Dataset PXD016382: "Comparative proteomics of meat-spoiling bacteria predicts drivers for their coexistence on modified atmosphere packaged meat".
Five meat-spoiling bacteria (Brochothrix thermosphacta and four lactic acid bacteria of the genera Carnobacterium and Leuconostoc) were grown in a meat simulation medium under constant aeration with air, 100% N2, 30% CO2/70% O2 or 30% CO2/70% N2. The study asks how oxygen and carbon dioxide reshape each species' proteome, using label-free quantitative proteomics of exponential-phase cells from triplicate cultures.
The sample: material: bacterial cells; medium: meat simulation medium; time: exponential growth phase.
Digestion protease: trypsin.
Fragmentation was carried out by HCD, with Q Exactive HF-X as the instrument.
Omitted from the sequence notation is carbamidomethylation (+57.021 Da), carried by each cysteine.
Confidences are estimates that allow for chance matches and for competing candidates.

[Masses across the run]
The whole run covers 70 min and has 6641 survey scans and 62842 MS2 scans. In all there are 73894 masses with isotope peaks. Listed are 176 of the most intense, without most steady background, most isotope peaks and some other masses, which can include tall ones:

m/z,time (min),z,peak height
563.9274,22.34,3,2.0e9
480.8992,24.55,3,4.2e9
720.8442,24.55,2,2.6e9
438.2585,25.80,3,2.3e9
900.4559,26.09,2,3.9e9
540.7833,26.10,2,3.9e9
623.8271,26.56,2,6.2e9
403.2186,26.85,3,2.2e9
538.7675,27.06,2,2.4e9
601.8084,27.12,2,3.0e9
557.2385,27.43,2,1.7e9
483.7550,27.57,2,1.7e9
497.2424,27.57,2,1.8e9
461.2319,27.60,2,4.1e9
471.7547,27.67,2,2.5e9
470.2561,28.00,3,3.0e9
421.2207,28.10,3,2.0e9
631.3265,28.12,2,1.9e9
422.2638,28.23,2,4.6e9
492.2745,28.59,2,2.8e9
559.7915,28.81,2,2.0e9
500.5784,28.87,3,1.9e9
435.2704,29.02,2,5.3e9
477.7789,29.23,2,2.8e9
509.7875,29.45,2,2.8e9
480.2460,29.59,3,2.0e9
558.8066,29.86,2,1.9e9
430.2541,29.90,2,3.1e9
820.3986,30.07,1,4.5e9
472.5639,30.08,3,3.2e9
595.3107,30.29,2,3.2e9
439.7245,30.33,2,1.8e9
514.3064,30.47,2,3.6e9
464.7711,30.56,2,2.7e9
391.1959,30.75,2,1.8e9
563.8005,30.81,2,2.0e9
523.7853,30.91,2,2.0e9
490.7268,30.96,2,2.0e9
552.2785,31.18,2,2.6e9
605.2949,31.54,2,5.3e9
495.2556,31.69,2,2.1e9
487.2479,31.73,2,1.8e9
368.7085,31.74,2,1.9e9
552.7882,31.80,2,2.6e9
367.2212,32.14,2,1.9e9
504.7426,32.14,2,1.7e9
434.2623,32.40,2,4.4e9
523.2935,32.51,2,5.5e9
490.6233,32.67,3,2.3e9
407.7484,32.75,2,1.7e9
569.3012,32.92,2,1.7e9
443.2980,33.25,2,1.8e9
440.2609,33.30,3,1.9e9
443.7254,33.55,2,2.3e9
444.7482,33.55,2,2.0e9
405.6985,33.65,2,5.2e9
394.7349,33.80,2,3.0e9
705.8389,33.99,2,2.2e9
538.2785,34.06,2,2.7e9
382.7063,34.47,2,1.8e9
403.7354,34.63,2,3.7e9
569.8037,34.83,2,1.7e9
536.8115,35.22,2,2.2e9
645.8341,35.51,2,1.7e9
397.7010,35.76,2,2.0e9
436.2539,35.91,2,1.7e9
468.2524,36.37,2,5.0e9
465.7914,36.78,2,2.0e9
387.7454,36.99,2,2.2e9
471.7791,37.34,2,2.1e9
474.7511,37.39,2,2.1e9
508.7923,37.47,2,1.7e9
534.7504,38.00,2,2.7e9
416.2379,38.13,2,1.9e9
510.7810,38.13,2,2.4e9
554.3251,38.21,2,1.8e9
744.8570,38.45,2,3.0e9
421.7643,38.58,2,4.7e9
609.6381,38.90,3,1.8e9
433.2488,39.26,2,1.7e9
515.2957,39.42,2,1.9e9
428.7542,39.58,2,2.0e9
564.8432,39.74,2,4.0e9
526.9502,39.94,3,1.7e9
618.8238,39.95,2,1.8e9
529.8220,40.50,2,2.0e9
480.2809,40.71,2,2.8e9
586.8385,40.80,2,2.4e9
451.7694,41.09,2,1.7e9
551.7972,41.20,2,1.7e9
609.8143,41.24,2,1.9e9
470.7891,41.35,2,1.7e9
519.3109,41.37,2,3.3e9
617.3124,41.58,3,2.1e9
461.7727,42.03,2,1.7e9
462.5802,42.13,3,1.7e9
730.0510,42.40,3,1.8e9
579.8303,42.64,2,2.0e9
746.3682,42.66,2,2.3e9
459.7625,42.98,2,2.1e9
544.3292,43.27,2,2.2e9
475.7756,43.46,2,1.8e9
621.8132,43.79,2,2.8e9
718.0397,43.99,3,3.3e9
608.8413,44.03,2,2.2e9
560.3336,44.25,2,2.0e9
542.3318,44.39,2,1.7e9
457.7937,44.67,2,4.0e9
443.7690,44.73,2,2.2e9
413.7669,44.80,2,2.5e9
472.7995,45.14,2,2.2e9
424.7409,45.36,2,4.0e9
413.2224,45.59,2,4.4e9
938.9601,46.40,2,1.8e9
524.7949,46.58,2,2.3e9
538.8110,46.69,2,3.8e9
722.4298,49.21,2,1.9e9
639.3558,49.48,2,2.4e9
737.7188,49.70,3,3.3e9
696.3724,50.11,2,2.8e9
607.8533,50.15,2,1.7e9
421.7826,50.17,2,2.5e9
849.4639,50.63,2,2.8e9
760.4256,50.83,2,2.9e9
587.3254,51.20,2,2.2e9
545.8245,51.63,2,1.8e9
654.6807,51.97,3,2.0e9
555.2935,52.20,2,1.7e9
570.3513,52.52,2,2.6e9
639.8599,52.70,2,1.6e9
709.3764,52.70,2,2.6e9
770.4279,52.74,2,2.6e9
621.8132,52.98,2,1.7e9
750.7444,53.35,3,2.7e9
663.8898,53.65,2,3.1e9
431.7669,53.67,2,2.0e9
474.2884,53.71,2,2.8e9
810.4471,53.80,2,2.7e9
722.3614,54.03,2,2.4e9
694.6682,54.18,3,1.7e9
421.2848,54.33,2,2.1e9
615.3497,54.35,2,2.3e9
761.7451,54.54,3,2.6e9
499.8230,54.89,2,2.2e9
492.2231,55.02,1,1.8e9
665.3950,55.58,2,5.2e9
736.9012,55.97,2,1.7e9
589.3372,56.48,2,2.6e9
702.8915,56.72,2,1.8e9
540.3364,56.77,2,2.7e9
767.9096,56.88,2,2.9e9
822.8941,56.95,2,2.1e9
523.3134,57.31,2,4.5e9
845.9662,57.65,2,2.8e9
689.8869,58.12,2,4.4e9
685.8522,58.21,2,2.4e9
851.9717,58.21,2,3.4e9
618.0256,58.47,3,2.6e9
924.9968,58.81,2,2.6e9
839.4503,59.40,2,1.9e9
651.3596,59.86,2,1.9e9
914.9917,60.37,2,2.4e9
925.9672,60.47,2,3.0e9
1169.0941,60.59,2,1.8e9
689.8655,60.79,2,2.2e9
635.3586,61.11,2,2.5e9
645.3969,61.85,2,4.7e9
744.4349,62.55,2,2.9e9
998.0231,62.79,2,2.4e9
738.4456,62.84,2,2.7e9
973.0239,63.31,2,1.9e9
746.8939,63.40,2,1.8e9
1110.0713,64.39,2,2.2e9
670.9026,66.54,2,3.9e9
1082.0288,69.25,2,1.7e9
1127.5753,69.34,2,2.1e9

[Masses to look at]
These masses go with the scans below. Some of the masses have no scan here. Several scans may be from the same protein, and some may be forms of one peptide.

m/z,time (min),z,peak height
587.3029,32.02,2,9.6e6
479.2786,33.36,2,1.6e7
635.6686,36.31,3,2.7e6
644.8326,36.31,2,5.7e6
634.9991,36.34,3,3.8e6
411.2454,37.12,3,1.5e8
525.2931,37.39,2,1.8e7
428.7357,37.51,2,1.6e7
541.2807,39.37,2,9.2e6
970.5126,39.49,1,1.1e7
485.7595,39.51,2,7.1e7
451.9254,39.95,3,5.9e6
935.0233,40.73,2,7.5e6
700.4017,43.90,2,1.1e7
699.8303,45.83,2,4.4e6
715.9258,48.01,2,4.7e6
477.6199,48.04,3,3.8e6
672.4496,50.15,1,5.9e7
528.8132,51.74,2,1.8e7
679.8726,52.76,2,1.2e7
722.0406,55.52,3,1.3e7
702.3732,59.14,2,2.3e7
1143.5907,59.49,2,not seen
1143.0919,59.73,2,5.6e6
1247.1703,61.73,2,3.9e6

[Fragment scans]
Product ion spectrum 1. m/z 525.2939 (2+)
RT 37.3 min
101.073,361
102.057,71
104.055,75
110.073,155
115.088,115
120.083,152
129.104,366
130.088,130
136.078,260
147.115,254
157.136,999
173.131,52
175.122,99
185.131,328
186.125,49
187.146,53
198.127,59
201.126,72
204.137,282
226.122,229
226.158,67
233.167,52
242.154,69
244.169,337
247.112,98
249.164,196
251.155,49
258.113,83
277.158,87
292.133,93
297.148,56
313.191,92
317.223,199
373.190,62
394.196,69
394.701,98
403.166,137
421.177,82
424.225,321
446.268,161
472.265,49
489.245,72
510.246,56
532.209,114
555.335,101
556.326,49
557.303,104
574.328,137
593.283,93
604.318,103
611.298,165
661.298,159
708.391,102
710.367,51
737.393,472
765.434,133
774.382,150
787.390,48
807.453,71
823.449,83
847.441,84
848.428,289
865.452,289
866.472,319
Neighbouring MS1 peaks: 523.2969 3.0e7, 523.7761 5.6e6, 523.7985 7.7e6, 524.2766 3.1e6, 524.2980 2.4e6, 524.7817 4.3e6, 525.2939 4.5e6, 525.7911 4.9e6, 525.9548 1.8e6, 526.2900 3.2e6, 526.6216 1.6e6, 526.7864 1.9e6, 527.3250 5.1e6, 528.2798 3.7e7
Peak identities: 147.12 is y1 +K, 204.14 is y2 +G, 317.22 is y3 +L, 446.27 is y4 +E, 574.33 is y5 +Q, 737.39 is y6 +Y, 865.45 is y7 +Q, 185.13 is b2 +AL, 313.19 is b3 +Q, 604.32 is b5 +YQ, 129.10 is y1-H2O, 130.09 is y1-NH3, 186.13 is y2-H2O, 557.30 is y5-NH3, 847.44 is y7-H2O, 848.43 is y7-NH3, 424.23 is y7-H2O^2, 157.14 is a2, 242.15 is int. LQ, 258.11 is int. QE, 292.13 is int. QY, 403.17 is int. YQE-H2O, 421.18 is int. YQE, 101.07 is imm Q, 102.06 is imm E, 136.08 is imm Y
Proposed sequence: ALQYQELGK
Match confidence: 99%
Close rivals: none close

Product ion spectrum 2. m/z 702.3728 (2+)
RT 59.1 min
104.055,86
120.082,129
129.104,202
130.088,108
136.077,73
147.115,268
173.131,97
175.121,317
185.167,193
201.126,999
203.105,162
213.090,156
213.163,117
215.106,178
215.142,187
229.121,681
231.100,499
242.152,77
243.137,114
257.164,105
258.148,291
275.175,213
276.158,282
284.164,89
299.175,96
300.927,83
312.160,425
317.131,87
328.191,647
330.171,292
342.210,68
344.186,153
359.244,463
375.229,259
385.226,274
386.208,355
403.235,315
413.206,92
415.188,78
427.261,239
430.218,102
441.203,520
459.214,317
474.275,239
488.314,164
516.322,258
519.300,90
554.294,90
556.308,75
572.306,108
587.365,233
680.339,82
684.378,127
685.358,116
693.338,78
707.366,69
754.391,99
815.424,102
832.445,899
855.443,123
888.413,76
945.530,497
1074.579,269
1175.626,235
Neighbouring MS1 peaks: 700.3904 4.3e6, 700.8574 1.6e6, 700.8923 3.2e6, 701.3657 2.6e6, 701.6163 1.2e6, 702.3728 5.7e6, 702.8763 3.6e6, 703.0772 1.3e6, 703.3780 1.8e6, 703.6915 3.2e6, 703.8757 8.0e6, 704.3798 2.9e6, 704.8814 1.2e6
Peak identities: 147.12 is y1 +K, 275.18 is y2 +Q, 403.24 is y3 +Q, 516.32 is y4 +I, 587.37 is y5 +A, 832.45 is y7 +MN, 945.53 is y8 +I, 1074.58 is y9 +E, 1175.63 is y10 +T, 229.12 is b2 +DL, 330.17 is b3 +T, 459.21 is b4 +E, 129.10 is y1-H2O, 130.09 is y1-NH3, 257.16 is y2-H2O, 258.15 is y2-NH3, 385.23 is y3-H2O, 386.21 is y3-NH3, 684.38 is y6-NH3, 815.42 is y7-NH3, 312.16 is b3-H2O, 441.20 is b4-H2O, 554.29 is b5-H2O, 201.13 is a2, 203.11 is int. TE-CO, 213.09 is int. TE-H2O, 215.14 is int. LT, 231.10 is int. TE, 242.15 is int. IQ, 243.14 is int. EI, 299.18 is int. NAI, 317.13 is int. MNA, 344.19 is int. LTE, 430.22 is int. IMNA, 104.06 is imm M
Proposed sequence: DLTEIMNAIQQK
Match confidence: 99%
Close rivals: none close

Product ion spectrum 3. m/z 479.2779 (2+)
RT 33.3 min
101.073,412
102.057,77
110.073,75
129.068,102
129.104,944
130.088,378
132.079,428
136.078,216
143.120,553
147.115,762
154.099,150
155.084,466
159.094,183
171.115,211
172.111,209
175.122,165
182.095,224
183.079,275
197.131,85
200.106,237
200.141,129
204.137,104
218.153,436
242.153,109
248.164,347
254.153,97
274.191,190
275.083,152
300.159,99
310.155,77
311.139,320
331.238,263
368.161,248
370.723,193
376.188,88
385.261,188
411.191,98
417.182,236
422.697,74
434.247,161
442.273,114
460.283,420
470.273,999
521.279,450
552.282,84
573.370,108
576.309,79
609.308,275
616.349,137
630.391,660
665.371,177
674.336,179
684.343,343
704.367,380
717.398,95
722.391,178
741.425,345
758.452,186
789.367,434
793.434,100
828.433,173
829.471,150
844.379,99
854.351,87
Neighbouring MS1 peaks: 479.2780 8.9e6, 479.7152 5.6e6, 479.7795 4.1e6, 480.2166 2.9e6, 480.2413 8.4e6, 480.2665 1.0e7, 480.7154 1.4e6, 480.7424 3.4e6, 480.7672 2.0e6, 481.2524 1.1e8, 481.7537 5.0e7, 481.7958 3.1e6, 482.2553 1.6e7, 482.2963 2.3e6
Peak identities: 147.12 is y1 +K, 218.15 is y2 +A, 331.24 is y3 +L, 460.28 is y4 +E, 573.37 is y5 +I, 630.39 is y6 +G, 758.45 is y7 +Q, 200.11 is b2 +QA, 129.10 is y1-H2O, 130.09 is y1-NH3, 200.14 is y2-H2O, 442.27 is y4-H2O, 741.43 is y7-NH3, 370.72 is y7-H2O^2, 182.10 is b2-H2O, 183.08 is b2-NH3, 310.16 is b3-H2O, 311.14 is b3-NH3, 368.16 is b4-NH3, 609.31 is b6-H2O, 722.39 is b7-H2O, 793.43 is b8-H2O, 101.07 is a1, 172.11 is a2, 470.27 is prec-H2O^2, 143.12 is int. GI-CO, 171.12 is int. GI, 300.16 is int. GIE, 102.06 is imm E
Proposed sequence: QAQGIELAK
Match confidence: 99%
Close rivals: none close
Likely also present: NCYSWTK, 2+, precursor 479.71. Ions: 248.16 is y2, 275.08 is b2, 434.25 is y3, 521.28 is y4, 684.34 is y5, 844.38 is y6

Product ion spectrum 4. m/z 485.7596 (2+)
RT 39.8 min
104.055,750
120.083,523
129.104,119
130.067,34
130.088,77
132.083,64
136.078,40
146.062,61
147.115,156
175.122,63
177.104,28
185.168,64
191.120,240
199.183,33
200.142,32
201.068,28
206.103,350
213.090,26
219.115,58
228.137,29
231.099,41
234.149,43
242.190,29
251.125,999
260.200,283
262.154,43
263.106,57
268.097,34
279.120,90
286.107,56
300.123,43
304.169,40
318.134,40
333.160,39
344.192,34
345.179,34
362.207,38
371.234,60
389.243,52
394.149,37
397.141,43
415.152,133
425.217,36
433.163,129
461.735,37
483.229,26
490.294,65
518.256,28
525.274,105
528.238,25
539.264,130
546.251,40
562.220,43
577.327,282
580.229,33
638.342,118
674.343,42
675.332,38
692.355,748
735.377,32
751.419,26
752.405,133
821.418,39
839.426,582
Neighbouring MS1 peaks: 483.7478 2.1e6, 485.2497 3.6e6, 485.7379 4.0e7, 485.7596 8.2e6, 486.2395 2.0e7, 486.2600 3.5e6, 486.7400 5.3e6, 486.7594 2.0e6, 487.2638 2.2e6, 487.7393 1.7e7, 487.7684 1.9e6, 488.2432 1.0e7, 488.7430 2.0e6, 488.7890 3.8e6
Peak identities: 147.12 is y1 +K, 234.15 is y2 +S, 362.21 is y3 +Q, 525.27 is y4 +Y, 752.41 is y6 +NL, 219.12 is b2 +AF, 333.16 is b3 +N, 129.10 is y1-H2O, 130.09 is y1-NH3, 345.18 is y3-NH3, 735.38 is y6-NH3, 191.12 is a2, 120.08 is imm F, 136.08 is imm Y
Proposed sequence: AFNLYQSK
Match confidence: 99%
Close rivals: none close
Likely also present: MFDSTELK, 2+, precursor 485.74. Ions: 260.20 is y2, 279.12 is b2, 389.24 is y3, 394.15 is b3, 490.29 is y4, 577.33 is y5, 692.36 is y6, 839.43 is y7

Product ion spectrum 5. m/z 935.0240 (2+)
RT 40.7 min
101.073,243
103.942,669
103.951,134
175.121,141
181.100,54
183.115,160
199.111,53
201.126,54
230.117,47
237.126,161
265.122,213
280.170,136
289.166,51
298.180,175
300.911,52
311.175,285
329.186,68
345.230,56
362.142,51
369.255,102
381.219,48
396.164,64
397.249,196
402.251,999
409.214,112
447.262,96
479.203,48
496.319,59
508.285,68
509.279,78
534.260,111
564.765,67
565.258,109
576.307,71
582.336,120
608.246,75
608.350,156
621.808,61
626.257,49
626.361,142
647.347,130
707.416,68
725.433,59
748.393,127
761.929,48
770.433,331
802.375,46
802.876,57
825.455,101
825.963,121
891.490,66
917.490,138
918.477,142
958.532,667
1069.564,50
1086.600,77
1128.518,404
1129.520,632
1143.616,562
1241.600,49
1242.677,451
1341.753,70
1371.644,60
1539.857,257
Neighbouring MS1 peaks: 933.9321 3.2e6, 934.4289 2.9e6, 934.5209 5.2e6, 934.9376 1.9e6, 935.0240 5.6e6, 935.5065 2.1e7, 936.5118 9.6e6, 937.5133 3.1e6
Peak identities: 447.26 is y4, 576.31 is y5 +E, 647.35 is y6 +A, 748.39 is y7 +T, 958.53 is y9 +PI, 1086.60 is y10 +Q, 1143.62 is y11 +G, 1242.68 is y12 +V, 1341.75 is y13 +V, 1539.86 is y15 +PT, 770.43 is y15^2, 201.13 is b2 +VT, 329.19 is b3 +Q, 626.36 is b6 +PTV, 725.43 is b7 +V, 1069.56 is y10-NH3, 825.46 is y16-H2O^2, 183.12 is b2-H2O, 311.18 is b3-H2O, 409.21 is b4-NH3, 509.28 is b5-H2O, 608.35 is b6-H2O, 707.42 is b7-H2O, 181.10 is int. PT-H2O, 199.11 is int. PT, 230.12 is int. TQ, 280.17 is int. PTV-H2O, 298.18 is int. PTV, 397.25 is int. PTVV, 582.34 is int. PTVVGQ, 101.07 is imm Q, 825.96 is y16-H2O^2 isotope
Proposed sequence: VTQPTVVGQPITAETAQK via the M+1 peak
Match confidence: 99%
Close rivals: none close

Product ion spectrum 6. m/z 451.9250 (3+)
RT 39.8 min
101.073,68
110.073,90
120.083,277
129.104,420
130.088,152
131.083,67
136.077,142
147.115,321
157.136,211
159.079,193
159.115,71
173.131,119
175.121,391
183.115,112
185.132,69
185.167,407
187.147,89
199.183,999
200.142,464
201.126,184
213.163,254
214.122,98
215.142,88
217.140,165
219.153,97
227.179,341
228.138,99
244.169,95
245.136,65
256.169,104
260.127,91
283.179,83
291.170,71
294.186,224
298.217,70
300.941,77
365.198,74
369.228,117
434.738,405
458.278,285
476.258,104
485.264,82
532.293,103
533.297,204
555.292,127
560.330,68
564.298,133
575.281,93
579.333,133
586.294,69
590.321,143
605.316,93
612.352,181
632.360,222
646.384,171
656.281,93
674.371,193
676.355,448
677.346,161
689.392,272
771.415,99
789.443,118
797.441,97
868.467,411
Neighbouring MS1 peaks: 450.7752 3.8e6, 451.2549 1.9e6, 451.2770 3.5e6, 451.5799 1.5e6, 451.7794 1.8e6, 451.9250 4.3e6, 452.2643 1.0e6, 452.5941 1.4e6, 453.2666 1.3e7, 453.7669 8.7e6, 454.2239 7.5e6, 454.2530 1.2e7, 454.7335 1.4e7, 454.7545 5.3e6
Peak identities: 147.12 is y1 +K, 294.19 is y2 +F, 586.29 is y4 +YE, 771.42 is y6 +GK, 868.47 is y7 +P, 434.74 is y7^2, 485.26 is y8^2 +T, 564.30 is y10^2 +TG, 227.18 is b2 +LL, 129.10 is y1-H2O, 130.09 is y1-NH3, 476.26 is y8-H2O^2, 555.29 is y10-H2O^2, 199.18 is a2, 260.13 is int. TGT, 283.18 is int. PGK, 120.08 is imm F, 136.08 is imm Y
Proposed sequence: LLTGTPGKYEFK
Match confidence: 99%
Close rivals: none close

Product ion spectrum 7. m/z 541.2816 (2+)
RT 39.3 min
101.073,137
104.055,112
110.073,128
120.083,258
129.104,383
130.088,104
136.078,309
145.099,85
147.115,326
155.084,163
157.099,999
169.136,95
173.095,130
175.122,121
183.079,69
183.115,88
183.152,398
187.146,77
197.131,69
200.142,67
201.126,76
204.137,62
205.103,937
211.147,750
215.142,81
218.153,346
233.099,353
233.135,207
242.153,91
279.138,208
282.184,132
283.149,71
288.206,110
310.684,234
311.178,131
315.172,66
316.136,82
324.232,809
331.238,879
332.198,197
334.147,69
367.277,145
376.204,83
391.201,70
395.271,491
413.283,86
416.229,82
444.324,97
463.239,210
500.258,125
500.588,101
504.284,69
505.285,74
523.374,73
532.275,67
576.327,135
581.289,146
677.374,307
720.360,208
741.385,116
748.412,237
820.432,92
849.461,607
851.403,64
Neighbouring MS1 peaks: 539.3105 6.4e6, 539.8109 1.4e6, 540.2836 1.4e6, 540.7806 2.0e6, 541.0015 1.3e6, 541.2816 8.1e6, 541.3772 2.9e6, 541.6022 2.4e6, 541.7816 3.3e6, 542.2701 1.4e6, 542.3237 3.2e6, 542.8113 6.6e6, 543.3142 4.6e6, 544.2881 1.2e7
Peak identities: 147.12 is y1 +K, 218.15 is y2 +A, 332.20 is y3 +N, 463.24 is y4 +M, 576.33 is y5 +L, 677.37 is y6 +T, 748.41 is y7 +A, 849.46 is y8 +T, 233.10 is b2 +TM, 334.15 is b3 +T, 129.10 is y1-H2O, 130.09 is y1-NH3, 200.14 is y2-H2O, 201.13 is y2-NH3, 315.17 is y3-NH3, 416.23 is y8-H2O^2, 316.14 is b3-H2O, 205.10 is a2, 532.28 is prec-H2O^2, 104.06 is imm M
Proposed sequence: TMTATLMNAK
Match confidence: 99%
Close rivals: none close

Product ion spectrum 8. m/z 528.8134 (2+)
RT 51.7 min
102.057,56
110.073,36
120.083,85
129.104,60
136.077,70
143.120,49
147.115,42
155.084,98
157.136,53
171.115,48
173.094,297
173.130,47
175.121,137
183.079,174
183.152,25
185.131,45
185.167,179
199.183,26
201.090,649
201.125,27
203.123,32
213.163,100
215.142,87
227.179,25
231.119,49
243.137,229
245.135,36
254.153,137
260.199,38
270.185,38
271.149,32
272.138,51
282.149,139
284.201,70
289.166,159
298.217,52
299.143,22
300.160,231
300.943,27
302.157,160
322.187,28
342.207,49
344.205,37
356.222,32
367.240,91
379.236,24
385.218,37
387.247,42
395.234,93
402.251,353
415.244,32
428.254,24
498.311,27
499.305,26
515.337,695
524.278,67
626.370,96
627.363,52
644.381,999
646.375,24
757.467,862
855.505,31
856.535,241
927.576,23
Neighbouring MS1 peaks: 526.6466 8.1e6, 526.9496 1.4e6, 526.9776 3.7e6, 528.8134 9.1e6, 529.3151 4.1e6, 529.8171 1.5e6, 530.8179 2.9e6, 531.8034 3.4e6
Peak identities: 175.12 is y1 +R, 289.17 is y2 +N, 402.25 is y3 +L, 515.34 is y4 +I, 644.38 is y5 +E, 757.47 is y6 +L, 379.24 is y6^2, 856.54 is y7 +V, 927.58 is y8 +A, 201.09 is b2 +EA, 300.16 is b3 +V, 272.14 is y2-NH3, 498.31 is y4-NH3, 626.37 is y5-H2O, 183.08 is b2-H2O, 282.15 is b3-H2O, 395.23 is b4-H2O, 524.28 is b5-H2O, 102.06 is a1, 173.09 is a2, 143.12 is int. AV-CO, 171.12 is int. AV, 185.17 is int. VL-CO, 199.18 is int. IL-CO, 213.16 is int. VL, 215.14 is int. LE-CO, 227.18 is int. IL, 243.14 is int. LE, 284.20 is int. AVL, 342.21 is int. VLE, 356.22 is int. LEI
Proposed sequence: EAVLEILNR
Match confidence: 99%
Close rivals: none close

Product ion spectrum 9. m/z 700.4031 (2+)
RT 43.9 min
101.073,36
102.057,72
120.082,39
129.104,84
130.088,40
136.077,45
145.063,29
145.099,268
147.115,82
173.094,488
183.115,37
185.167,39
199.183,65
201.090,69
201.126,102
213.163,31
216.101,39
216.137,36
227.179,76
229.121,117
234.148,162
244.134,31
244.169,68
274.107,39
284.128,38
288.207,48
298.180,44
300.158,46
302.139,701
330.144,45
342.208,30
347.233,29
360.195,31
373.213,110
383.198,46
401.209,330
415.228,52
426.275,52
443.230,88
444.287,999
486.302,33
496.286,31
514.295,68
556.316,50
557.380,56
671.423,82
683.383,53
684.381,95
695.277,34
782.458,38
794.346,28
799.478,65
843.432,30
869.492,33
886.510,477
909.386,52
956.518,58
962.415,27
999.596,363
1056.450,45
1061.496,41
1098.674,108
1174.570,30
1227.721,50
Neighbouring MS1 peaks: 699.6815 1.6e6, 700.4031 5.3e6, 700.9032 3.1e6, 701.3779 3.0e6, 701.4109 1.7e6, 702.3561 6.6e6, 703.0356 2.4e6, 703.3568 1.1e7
Peak identities: 147.12 is y1 +K, 234.15 is y2 +S, 347.23 is y3 +L, 444.29 is y4 +P, 671.42 is y6 +NI, 799.48 is y7 +Q, 886.51 is y8 +S, 999.60 is y9 +I, 1098.67 is y10 +V, 1227.72 is y11 +E, 173.09 is b2 +TA, 302.14 is b3 +E, 401.21 is b4 +V, 514.30 is b5 +I, 843.43 is b8 +SQN, 956.52 is b9 +I, 129.10 is y1-H2O, 130.09 is y1-NH3, 216.14 is y2-H2O, 426.28 is y4-H2O, 782.46 is y7-NH3, 869.49 is y8-NH3, 284.13 is b3-H2O, 383.20 is b4-H2O, 496.29 is b5-H2O, 145.10 is a2, 373.21 is a4, 486.30 is a5, 183.12 is int. IS-H2O, 185.17 is int. VI-CO, 201.09 is int. AE, 201.13 is int. IS, 213.16 is int. VI, 216.10 is int. SQ, 229.12 is int. EV, 298.18 is int. PLS, 300.16 is int. AEV, 330.14 is int. SQN, 342.21 is int. EVI, 443.23 is int. ISQN, 101.07 is imm Q, 102.06 is imm E
Proposed sequence: TAEVISQNIPLSK
Match confidence: 99%
Close rivals: none close

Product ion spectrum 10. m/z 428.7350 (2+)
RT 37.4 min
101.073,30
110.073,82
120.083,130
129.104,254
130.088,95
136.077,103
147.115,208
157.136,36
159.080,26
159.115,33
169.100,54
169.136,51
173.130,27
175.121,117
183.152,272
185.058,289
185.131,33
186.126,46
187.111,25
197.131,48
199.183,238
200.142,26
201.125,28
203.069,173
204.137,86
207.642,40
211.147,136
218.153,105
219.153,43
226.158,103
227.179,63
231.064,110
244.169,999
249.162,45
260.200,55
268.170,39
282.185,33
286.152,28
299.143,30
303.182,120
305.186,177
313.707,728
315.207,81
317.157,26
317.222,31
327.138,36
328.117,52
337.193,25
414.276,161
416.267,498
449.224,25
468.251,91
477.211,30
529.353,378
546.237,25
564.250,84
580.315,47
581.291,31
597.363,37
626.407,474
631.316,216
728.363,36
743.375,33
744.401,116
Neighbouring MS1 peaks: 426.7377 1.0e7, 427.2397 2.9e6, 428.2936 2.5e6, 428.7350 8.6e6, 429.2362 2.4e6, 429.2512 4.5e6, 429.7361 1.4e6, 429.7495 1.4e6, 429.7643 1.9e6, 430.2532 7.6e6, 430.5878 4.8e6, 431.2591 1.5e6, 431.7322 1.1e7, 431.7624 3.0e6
Peak identities: 175.12 is y1 +R, 303.18 is y2 +Q, 416.27 is y3 +L, 529.35 is y4 +L, 626.41 is y5 +P, 313.71 is y5^2, 231.06 is b2 +DD, 328.12 is b3 +P, 286.15 is y2-NH3, 203.07 is a2, 101.07 is imm Q
Proposed sequence: DDPLLQR
Match confidence: 98%
Close rivals: none close
Likely also present: ILYYTGK, 2+, precursor 429.25. Ions: 147.12 is y1, 204.14 is y2, 227.18 is b2, 305.19 is y3, 468.25 is y4, 631.32 is y5, 744.40 is y6

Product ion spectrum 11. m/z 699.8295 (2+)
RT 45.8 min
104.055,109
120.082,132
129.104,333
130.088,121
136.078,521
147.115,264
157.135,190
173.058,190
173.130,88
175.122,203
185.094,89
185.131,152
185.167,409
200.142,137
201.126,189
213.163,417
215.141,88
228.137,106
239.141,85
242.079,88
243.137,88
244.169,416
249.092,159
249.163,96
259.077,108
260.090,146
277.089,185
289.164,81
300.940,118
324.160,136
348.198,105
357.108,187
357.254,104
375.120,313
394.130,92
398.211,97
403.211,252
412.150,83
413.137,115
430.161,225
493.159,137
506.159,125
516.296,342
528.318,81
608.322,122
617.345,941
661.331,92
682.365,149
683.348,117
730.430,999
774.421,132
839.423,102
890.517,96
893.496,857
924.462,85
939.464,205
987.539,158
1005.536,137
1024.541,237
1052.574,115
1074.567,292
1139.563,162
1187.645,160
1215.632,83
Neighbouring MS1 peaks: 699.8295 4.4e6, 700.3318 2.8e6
Peak identities: 175.12 is y1 +R, 289.16 is y2 +N, 403.21 is y3 +N, 516.30 is y4 +L, 617.35 is y5 +T, 730.43 is y6 +L, 893.50 is y7 +Y, 1024.54 is y8 +M, 1139.56 is y9 +D, 173.06 is b2 +DG, 260.09 is b3 +S, 375.12 is b4 +D, 506.16 is b5 +M, 242.08 is b3-H2O, 357.11 is b4-H2O, 200.14 is int. LN-CO, 215.14 is int. LT, 228.14 is int. LN, 104.06 is imm M, 136.08 is imm Y
Proposed sequence: DGSDMYLTLNNR
Match confidence: 99%
Close rivals: none close

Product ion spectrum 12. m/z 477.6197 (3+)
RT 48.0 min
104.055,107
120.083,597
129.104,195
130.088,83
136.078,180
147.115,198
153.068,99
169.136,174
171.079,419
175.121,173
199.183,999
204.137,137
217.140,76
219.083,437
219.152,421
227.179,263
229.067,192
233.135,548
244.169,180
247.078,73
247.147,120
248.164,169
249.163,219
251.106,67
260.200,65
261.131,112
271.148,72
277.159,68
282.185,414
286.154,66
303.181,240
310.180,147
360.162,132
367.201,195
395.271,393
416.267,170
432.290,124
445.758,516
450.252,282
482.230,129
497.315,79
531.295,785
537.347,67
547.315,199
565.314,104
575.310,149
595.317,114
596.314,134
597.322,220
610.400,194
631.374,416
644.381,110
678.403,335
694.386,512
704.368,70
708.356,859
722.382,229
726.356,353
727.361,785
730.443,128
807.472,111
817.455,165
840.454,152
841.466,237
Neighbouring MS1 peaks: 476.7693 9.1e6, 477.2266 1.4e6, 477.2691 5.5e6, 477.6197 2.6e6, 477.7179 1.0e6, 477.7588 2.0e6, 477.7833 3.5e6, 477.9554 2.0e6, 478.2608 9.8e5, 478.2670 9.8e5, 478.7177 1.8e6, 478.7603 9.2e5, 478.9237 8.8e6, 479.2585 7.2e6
Peak identities: 147.12 is y1 +K, 244.17 is y2 +P, 575.31 is y5 +TET, 722.38 is y6 +F, 497.32 is b5, 249.16 is b5^2, 610.40 is b6 +L, 129.10 is y1-H2O, 130.09 is y1-NH3, 704.37 is y6-H2O, 120.08 is imm F
Proposed sequence: TKLPGLVFTETPK
Match confidence: 90%
Close rivals: none close
Likely also present: M[+15.9949]LFDALTK, 2+, precursor 477.76. Ions: 248.16 is y2, 261.13 is b2, 432.29 is y4, 547.32 is y5, 694.39 is y6, 807.47 is y7

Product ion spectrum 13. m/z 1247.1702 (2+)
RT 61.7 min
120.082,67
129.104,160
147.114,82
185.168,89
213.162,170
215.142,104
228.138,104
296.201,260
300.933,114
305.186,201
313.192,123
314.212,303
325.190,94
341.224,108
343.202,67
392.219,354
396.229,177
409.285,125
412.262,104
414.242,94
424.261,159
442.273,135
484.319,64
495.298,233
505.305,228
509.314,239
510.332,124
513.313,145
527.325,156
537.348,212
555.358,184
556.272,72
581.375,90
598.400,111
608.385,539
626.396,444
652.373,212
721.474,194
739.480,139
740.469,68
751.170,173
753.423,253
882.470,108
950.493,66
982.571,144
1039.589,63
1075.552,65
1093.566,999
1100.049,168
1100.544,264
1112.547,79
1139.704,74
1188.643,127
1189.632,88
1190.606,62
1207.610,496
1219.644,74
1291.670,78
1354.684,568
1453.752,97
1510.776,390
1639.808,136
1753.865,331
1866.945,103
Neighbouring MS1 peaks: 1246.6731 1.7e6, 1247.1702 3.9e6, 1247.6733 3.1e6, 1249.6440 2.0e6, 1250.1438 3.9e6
Peak identities: 147.11 is y1 +K, 305.19 is y3 +GT, 392.22 is y4 +S, 505.31 is y5 +L, 652.37 is y6 +F, 753.42 is y7 +T, 882.47 is y8 +E, 1093.57 is y10 +PN, 1207.61 is y11 +N, 1354.68 is y12 +F, 1453.75 is y13 +V, 1510.78 is y14 +G, 1639.81 is y15 +E, 1753.87 is y16 +N, 1866.95 is y17 +I, 213.16 is b2 +VL, 314.21 is b3 +T, 484.32 is b5 +LG, 555.36 is b6 +A, 626.40 is b7 +A, 739.48 is b8 +I, 982.57 is b10 +NE, 1039.59 is b11 +G, 129.10 is y1-H2O, 1075.55 is y10-H2O, 296.20 is b3-H2O, 409.29 is b4-H2O, 537.35 is b6-H2O, 608.39 is b7-H2O, 721.47 is b8-H2O, 185.17 is a2, 598.40 is a7, 215.14 is int. LT, 228.14 is int. IN, 313.19 is int. LGAA, 343.20 is int. TLGA, 120.08 is imm F
Proposed sequence: VLTLGAAINEGVFNPNETFLSGTK via the M+1 peak
Match confidence: 99%
Close rivals: none close

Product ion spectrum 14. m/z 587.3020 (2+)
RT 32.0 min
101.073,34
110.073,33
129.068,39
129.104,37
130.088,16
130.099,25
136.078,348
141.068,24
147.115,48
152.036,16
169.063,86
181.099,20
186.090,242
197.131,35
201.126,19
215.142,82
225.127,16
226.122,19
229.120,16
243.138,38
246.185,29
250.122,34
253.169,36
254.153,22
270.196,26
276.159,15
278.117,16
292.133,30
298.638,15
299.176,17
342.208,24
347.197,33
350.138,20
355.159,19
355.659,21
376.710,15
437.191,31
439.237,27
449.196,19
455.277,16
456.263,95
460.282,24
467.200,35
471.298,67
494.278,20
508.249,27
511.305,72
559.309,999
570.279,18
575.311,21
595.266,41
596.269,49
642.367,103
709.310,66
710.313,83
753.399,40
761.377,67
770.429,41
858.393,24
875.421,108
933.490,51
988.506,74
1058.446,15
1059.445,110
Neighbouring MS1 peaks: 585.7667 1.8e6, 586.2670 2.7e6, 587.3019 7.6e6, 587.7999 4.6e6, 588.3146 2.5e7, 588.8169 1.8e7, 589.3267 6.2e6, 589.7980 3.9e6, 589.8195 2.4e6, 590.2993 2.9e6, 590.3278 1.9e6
Peak identities: 147.12 is y1 +K, 276.16 is y2 +E, 347.20 is y3 +A, 460.28 is y4 +L, 575.31 is y5 +D, 761.38 is y7 +GE, 875.42 is y8 +N, 988.51 is y9 +I, 186.09 is b2 +GQ, 299.18 is b3 +I, 129.10 is y1-H2O, 130.09 is y1-NH3, 858.39 is y8-NH3, 169.06 is b2-NH3, 101.07 is imm Q
Proposed sequence: GQINGEDLAEK
Match confidence: 99%
Close rivals: none close

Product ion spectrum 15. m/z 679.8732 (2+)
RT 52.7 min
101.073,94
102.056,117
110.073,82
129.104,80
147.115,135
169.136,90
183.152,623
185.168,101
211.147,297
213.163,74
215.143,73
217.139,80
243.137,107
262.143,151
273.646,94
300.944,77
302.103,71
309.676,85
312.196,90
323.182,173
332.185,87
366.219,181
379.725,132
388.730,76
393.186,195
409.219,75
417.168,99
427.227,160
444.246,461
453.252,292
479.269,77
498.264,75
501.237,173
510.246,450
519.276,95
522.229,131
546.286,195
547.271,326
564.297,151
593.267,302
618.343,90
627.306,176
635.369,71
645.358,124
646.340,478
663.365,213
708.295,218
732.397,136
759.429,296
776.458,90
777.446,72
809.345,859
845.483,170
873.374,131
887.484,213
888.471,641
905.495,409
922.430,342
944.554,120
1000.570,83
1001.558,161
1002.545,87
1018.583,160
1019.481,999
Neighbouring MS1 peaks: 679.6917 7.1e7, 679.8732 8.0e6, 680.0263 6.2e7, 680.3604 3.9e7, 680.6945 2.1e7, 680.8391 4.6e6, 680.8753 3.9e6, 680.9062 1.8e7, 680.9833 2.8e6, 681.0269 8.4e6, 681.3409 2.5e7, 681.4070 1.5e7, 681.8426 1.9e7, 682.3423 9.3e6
Peak identities: 732.40 is y6, 845.48 is y7 +I, 944.55 is y8 +V, 302.10 is b3 +EGD, 102.06 is a1
Proposed sequence: EGDIVIVTELDR
Match confidence: 90%
Close rivals: none close

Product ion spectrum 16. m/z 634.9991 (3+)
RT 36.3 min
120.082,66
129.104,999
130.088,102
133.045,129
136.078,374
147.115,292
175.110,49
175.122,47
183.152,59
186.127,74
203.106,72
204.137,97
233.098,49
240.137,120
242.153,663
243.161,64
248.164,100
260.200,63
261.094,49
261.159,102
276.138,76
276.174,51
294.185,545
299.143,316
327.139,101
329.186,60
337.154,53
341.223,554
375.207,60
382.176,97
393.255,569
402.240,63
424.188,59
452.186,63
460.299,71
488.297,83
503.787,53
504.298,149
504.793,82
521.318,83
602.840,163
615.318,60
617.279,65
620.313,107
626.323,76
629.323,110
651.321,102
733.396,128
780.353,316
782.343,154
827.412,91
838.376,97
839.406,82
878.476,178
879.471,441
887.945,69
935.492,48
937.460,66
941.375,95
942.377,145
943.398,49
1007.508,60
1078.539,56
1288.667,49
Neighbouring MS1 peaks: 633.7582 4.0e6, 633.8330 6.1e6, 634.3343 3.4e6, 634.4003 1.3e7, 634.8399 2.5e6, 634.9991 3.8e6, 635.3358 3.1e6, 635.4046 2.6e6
Peak identities: 147.12 is y1 +K, 204.14 is y2 +G, 651.32 is y6, 1078.54 is y10, 1288.67 is y12 +PL, 887.95 is y17^2, 186.13 is b2 +KG, 615.32 is b6, 129.10 is y1-H2O, 130.09 is y1-NH3, 878.48 is b9-H2O, 879.47 is b9-NH3, 629.32 is prec-NH3^3, 120.08 is imm F
Proposed sequence: KGEDGKPLAQVEFGNEGK
Match confidence: 90%
Close rivals: none close

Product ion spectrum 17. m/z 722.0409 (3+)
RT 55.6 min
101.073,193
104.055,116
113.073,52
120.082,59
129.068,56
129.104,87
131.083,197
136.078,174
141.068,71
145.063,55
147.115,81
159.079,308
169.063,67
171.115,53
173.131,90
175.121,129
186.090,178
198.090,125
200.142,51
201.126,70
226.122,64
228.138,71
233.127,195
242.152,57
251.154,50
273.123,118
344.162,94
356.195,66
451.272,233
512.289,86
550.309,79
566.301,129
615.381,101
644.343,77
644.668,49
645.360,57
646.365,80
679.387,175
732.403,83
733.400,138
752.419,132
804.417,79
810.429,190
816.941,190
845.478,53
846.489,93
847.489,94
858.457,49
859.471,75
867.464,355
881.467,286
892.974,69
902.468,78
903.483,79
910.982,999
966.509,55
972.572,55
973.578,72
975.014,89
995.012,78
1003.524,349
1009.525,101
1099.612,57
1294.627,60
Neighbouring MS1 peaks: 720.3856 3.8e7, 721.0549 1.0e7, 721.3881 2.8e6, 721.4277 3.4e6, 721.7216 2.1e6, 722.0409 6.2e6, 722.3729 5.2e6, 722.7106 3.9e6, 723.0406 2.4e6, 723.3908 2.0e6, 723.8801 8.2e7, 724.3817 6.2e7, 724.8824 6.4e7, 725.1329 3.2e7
Peak identities: 175.12 is y1 +R, 451.27 is y3 +YL, 566.30 is y4 +D, 679.39 is y5 +L, 810.43 is y6 +M, 881.47 is y7 +A, 1009.53 is y8 +Q, 752.42 is y12^2, 816.94 is y13^2 +E, 867.46 is y14^2 +T, 910.98 is y15^2 +S, 975.01 is y16^2 +Q, 1003.52 is y17^2 +G, 159.08 is b2 +AS, 344.16 is b4 +GQ, 858.46 is y14-H2O^2, 902.47 is y15-NH3^2, 995.01 is y17-NH3^2, 141.07 is b2-H2O, 198.09 is b3-H2O, 131.08 is a2, 145.06 is int. SG, 186.09 is int. GQ, 226.12 is int. PQ, 242.15 is int. QL, 273.12 is int. SGQ, 101.07 is imm Q, 104.06 is imm M, 136.08 is imm Y
Proposed sequence: ASGQSTERPQLQAMLDYLR
Match confidence: 99%
Close rivals: none close

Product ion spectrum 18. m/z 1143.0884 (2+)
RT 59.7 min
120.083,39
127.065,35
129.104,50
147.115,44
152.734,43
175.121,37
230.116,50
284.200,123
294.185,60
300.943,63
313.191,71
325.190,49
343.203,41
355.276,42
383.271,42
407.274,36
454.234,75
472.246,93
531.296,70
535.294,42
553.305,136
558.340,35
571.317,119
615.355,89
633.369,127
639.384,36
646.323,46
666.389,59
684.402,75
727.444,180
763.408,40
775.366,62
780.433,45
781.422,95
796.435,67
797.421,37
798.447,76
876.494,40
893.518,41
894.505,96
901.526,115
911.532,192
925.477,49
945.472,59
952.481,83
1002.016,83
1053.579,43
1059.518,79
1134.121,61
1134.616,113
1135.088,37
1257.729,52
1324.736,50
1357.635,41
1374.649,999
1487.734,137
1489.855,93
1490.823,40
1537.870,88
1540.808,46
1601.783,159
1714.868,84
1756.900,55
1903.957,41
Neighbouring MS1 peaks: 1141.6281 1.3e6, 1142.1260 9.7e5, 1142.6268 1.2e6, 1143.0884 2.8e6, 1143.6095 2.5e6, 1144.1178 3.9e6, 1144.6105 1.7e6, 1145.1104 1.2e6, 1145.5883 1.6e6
Peak identities: 175.12 is y1 +R, 531.30 is y4 +ENL, 646.32 is y5 +D, 775.37 is y6 +E, 945.47 is y8 +GI, 1059.52 is y9 +N, 1374.65 is y12 +PSM, 1487.73 is y13 +L, 1601.78 is y14 +N, 1714.87 is y15 +L, 230.12 is b3 +GAT, 343.20 is b4 +L, 472.25 is b5 +E, 571.32 is b6 +V, 684.40 is b7 +L, 798.45 is b8 +N, 911.53 is b9 +L, 1357.64 is y12-NH3, 325.19 is b4-H2O, 454.23 is b5-H2O, 553.31 is b6-H2O, 666.39 is b7-H2O, 780.43 is b8-H2O, 781.42 is b8-NH3, 893.52 is b9-H2O, 894.51 is b9-NH3
Proposed sequence: GATLEVLNLPSMNGIEDENLR
Match confidence: 99%
Close rivals: none close
Likely also present: LGIVFTDTDSALKEYPELFK, 2+, precursor 1143.62. Ions: 147.12 is y1, 284.20 is b3, 294.19 is y2, 383.27 is b4, 633.37 is y5, 796.44 is y6, 925.48 is y7, 1053.58 is y8, 1324.74 is y11, 1540.81 is y13, 1903.96 is y16

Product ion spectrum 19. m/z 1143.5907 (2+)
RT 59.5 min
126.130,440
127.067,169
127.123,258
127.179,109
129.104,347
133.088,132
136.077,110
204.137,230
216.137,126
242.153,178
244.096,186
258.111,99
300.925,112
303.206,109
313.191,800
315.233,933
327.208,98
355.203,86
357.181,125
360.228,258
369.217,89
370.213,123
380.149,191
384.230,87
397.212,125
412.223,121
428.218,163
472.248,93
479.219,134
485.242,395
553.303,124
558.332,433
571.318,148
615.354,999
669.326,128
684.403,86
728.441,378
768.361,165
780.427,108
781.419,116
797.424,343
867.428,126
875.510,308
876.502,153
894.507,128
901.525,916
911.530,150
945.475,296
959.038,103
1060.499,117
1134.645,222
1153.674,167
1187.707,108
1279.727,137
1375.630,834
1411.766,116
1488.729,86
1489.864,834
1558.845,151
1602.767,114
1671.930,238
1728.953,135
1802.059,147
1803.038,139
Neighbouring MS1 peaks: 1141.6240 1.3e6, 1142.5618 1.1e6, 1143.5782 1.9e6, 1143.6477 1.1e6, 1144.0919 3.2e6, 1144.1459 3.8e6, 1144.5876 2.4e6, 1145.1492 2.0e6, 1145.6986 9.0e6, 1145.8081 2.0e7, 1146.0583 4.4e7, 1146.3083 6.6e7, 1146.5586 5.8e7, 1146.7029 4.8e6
Relative to scan 18, this peptide measures about 1.00 Da heavier. The peaks in common include scan 18's b5, b6, b7, b9 and y8. Moved by the same mass: that scan's y9 to 1060.50, y12 to 1375.63, y13 to 1488.73, y14 to 1602.77.
Peak identities: 945.48 is y8, 1060.50 is y9 +N[+0.9840], 1375.63 is y12 +PSM, 1488.73 is y13 +L, 1602.77 is y14 +N, 472.25 is b5, 571.32 is b6 +V, 684.40 is b7 +L, 911.53 is b9 +NL, 553.30 is b6-H2O, 780.43 is b8-H2O, 781.42 is b8-NH3, 894.51 is b9-NH3
Proposed sequence: GATLEVLNLPSMN[+0.9840]GIEDENLR
Match confidence: 85%
Close rivals: none close

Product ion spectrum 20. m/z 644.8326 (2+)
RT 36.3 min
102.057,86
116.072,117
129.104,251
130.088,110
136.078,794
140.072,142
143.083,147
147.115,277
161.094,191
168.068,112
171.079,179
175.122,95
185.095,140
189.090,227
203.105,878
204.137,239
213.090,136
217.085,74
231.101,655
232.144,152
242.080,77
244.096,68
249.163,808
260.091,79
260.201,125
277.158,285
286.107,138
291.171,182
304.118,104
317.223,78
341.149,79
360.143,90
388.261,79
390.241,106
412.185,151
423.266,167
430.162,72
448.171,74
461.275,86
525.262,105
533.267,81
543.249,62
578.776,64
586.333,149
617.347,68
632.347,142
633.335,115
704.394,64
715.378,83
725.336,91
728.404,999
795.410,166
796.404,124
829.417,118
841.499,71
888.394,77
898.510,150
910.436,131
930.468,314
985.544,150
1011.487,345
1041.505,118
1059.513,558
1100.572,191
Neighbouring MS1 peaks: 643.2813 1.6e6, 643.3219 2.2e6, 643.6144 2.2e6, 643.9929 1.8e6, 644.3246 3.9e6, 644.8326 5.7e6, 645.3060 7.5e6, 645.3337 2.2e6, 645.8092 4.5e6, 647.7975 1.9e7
Peak identities: 147.12 is y1 +K, 204.14 is y2 +G, 317.22 is y3 +I, 388.26 is y4 +A, 728.40 is y7 +PNE, 898.51 is y9 +GL, 985.54 is y10 +S, 1100.57 is y11 +D, 189.09 is b2 +ST, 304.12 is b3 +D, 448.17 is b5 +SG, 129.10 is y1-H2O, 130.09 is y1-NH3, 171.08 is b2-H2O, 286.11 is b3-H2O, 430.16 is b5-H2O, 543.25 is b6-H2O, 161.09 is a2, 242.08 is int. DSG-H2O, 260.09 is int. DSG, 341.15 is int. PNE, 412.19 is int. PNEA, 102.06 is imm E
Proposed sequence: STDSGLPNEAIGK
Match confidence: 99%
Close rivals: none close

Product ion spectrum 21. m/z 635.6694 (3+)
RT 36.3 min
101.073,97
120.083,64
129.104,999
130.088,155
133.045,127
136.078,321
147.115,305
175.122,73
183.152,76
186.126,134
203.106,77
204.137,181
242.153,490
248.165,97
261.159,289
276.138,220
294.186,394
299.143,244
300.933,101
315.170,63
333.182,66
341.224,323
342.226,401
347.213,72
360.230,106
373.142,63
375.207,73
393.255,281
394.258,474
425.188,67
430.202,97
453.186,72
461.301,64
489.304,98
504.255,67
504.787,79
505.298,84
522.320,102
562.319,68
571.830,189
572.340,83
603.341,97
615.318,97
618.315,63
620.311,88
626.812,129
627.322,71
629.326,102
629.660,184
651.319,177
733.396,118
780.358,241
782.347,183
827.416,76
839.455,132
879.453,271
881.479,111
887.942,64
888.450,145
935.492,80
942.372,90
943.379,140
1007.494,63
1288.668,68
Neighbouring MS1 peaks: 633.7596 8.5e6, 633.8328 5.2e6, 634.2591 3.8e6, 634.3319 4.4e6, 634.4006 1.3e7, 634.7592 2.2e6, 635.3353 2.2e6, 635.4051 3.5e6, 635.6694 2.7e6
Peak identities: 147.12 is y1 +K, 204.14 is y2 +G, 333.18 is y3 +E, 504.26 is y5 +GN, 651.32 is y6 +F, 780.36 is y7 +E, 1007.49 is y9 +QV, 1288.67 is y12 +PLA, 887.94 is y17^2, 186.13 is b2 +KG, 315.17 is b3 +E, 430.20 is b4 +D, 615.32 is b6 +GK, 562.32 is b11^2, 129.10 is y1-H2O, 130.09 is y1-NH3, 629.33 is prec-NH3^3, 101.07 is imm Q, 120.08 is imm F, 629.66 is prec-NH3^3 isotope, 888.45 is y17^2 isotope
Proposed sequence: KGEDGKPLAQVEFGNEGK via the M+2 peak
Match confidence: 99%
Close rivals: none close

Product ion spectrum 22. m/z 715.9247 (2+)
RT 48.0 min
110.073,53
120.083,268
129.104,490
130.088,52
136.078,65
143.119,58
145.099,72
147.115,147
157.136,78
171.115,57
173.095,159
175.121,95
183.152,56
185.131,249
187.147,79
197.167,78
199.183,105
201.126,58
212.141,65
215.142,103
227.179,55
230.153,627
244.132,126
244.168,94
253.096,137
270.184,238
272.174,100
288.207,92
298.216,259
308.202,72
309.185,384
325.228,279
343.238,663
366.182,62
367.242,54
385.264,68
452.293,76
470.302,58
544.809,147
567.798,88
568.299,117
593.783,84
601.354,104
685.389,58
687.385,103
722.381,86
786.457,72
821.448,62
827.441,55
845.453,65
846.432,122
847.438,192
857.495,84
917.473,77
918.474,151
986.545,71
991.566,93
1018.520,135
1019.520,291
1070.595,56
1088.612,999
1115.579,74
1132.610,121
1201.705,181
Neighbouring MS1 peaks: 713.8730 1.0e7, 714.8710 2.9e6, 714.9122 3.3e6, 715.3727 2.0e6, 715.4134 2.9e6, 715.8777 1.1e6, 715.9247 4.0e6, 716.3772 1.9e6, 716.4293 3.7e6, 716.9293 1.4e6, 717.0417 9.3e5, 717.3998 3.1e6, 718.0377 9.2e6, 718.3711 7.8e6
Same neutral mass as scan 12, in a different charge state and at about the same time. The peaks in common include that scan's y1, y2 and y6.
Peak identities: 147.12 is y1 +K, 244.17 is y2 +P, 722.38 is y6, 821.45 is y7 +V, 991.57 is y9 +GL, 1088.61 is y10 +P, 544.81 is y10^2, 1201.71 is y11 +L, 601.35 is y11^2, 230.15 is b2 +TK, 343.24 is b3 +L, 129.10 is y1-H2O, 130.09 is y1-NH3, 1070.60 is y10-H2O, 212.14 is b2-H2O, 325.23 is b3-H2O, 143.12 is int. GL-CO, 171.12 is int. GL, 270.18 is int. GLV, 367.24 is int. PGLV, 120.08 is imm F
Proposed sequence: TKLPGLVFTETPK
Match confidence: 99%
Close rivals: none close

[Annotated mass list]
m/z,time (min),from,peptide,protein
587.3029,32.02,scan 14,GQINGEDLAEK,Penicillin-binding transpeptidase domain-containing protein (A0AAW9JX02)
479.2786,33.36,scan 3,QAQGIELAK,Resolvase/invertase-type recombinase catalytic domain-containing protein (A0A1Z5AYZ9)
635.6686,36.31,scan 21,KGEDGKPLAQVEFGNEGK via the M+2 peak,Penicillin-binding transpeptidase domain-containing protein (A0AAW9JX02)
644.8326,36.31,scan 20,STDSGLPNEAIGK,Penicillin-binding transpeptidase domain-containing protein (A0AAW9JX02)
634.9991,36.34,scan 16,KGEDGKPLAQVEFGNEGK,Penicillin-binding transpeptidase domain-containing protein (A0AAW9JX02)
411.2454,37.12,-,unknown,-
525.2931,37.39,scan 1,ALQYQELGK,Penicillin-binding transpeptidase domain-containing protein (A0AAW9JX02)
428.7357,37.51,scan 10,DDPLLQR,Resolvase/invertase-type recombinase catalytic domain-containing protein (A0A1Z5AYZ9)
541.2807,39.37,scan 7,TMTATLMNAK,Penicillin-binding transpeptidase domain-containing protein (A0AAW9JX02)
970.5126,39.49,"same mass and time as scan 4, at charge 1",AFNLYQSK,Resolvase/invertase-type recombinase catalytic domain-containing protein (A0A1Z5AYZ9)
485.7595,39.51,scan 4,AFNLYQSK,Resolvase/invertase-type recombinase catalytic domain-containing protein (A0A1Z5AYZ9)
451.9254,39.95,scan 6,LLTGTPGKYEFK,Penicillin-binding transpeptidase domain-containing protein (A0AAW9JX02)
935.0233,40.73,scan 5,VTQPTVVGQPITAETAQK via the M+1 peak,Penicillin-binding transpeptidase domain-containing protein (A0AAW9JX02)
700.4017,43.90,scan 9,TAEVISQNIPLSK,Penicillin-binding transpeptidase domain-containing protein (A0AAW9JX02)
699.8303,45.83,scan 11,DGSDMYLTLNNR,Penicillin-binding transpeptidase domain-containing protein (A0AAW9JX02)
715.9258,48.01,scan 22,TKLPGLVFTETPK,Penicillin-binding transpeptidase domain-containing protein (A0AAW9JX02)
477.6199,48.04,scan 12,TKLPGLVFTETPK,Penicillin-binding transpeptidase domain-containing protein (A0AAW9JX02)
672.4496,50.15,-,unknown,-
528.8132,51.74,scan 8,EAVLEILNR,Penicillin-binding transpeptidase domain-containing protein (A0AAW9JX02)
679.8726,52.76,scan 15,EGDIVIVTELDR,Resolvase/invertase-type recombinase catalytic domain-containing protein (A0A1Z5AYZ9)
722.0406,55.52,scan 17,ASGQSTERPQLQAMLDYLR,Resolvase/invertase-type recombinase catalytic domain-containing protein (A0A1Z5AYZ9)
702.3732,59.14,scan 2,DLTEIMNAIQQK,Resolvase/invertase-type recombinase catalytic domain-containing protein (A0A1Z5AYZ9)
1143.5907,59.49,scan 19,GATLEVLNLPSMN[+0.9840]GIEDENLR,Resolvase/invertase-type recombinase catalytic domain-containing protein (A0A1Z5AYZ9)
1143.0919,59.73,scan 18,GATLEVLNLPSMNGIEDENLR,Resolvase/invertase-type recombinase catalytic domain-containing protein (A0A1Z5AYZ9)
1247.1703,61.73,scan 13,VLTLGAAINEGVFNPNETFLSGTK via the M+1 peak,Penicillin-binding transpeptidase domain-containing protein (A0AAW9JX02)

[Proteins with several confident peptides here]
- Scans 1, 5, 6, 7, 8, 9, 11, 12, 13, 14, 16, 20, 21 and 22: 12 peptides of Penicillin-binding transpeptidase domain-containing protein (RAK27_15890, A0AAW9JX02). These scans cover residues 40-50, 108-147, 160-172, 220-231, 251-262, 282-291, 333-356, 413-425, 482-499 and 597-605 of its 729 residues.
- Scans 2, 3, 4, 10, 15, 17, 18 and 19: 7 peptides of Resolvase/invertase-type recombinase catalytic domain-containing protein (BN424_pb0006, A0A1Z5AYZ9). These scans cover residues 34-64, 71-103, 129-137 and 152-166 of its 196 residues.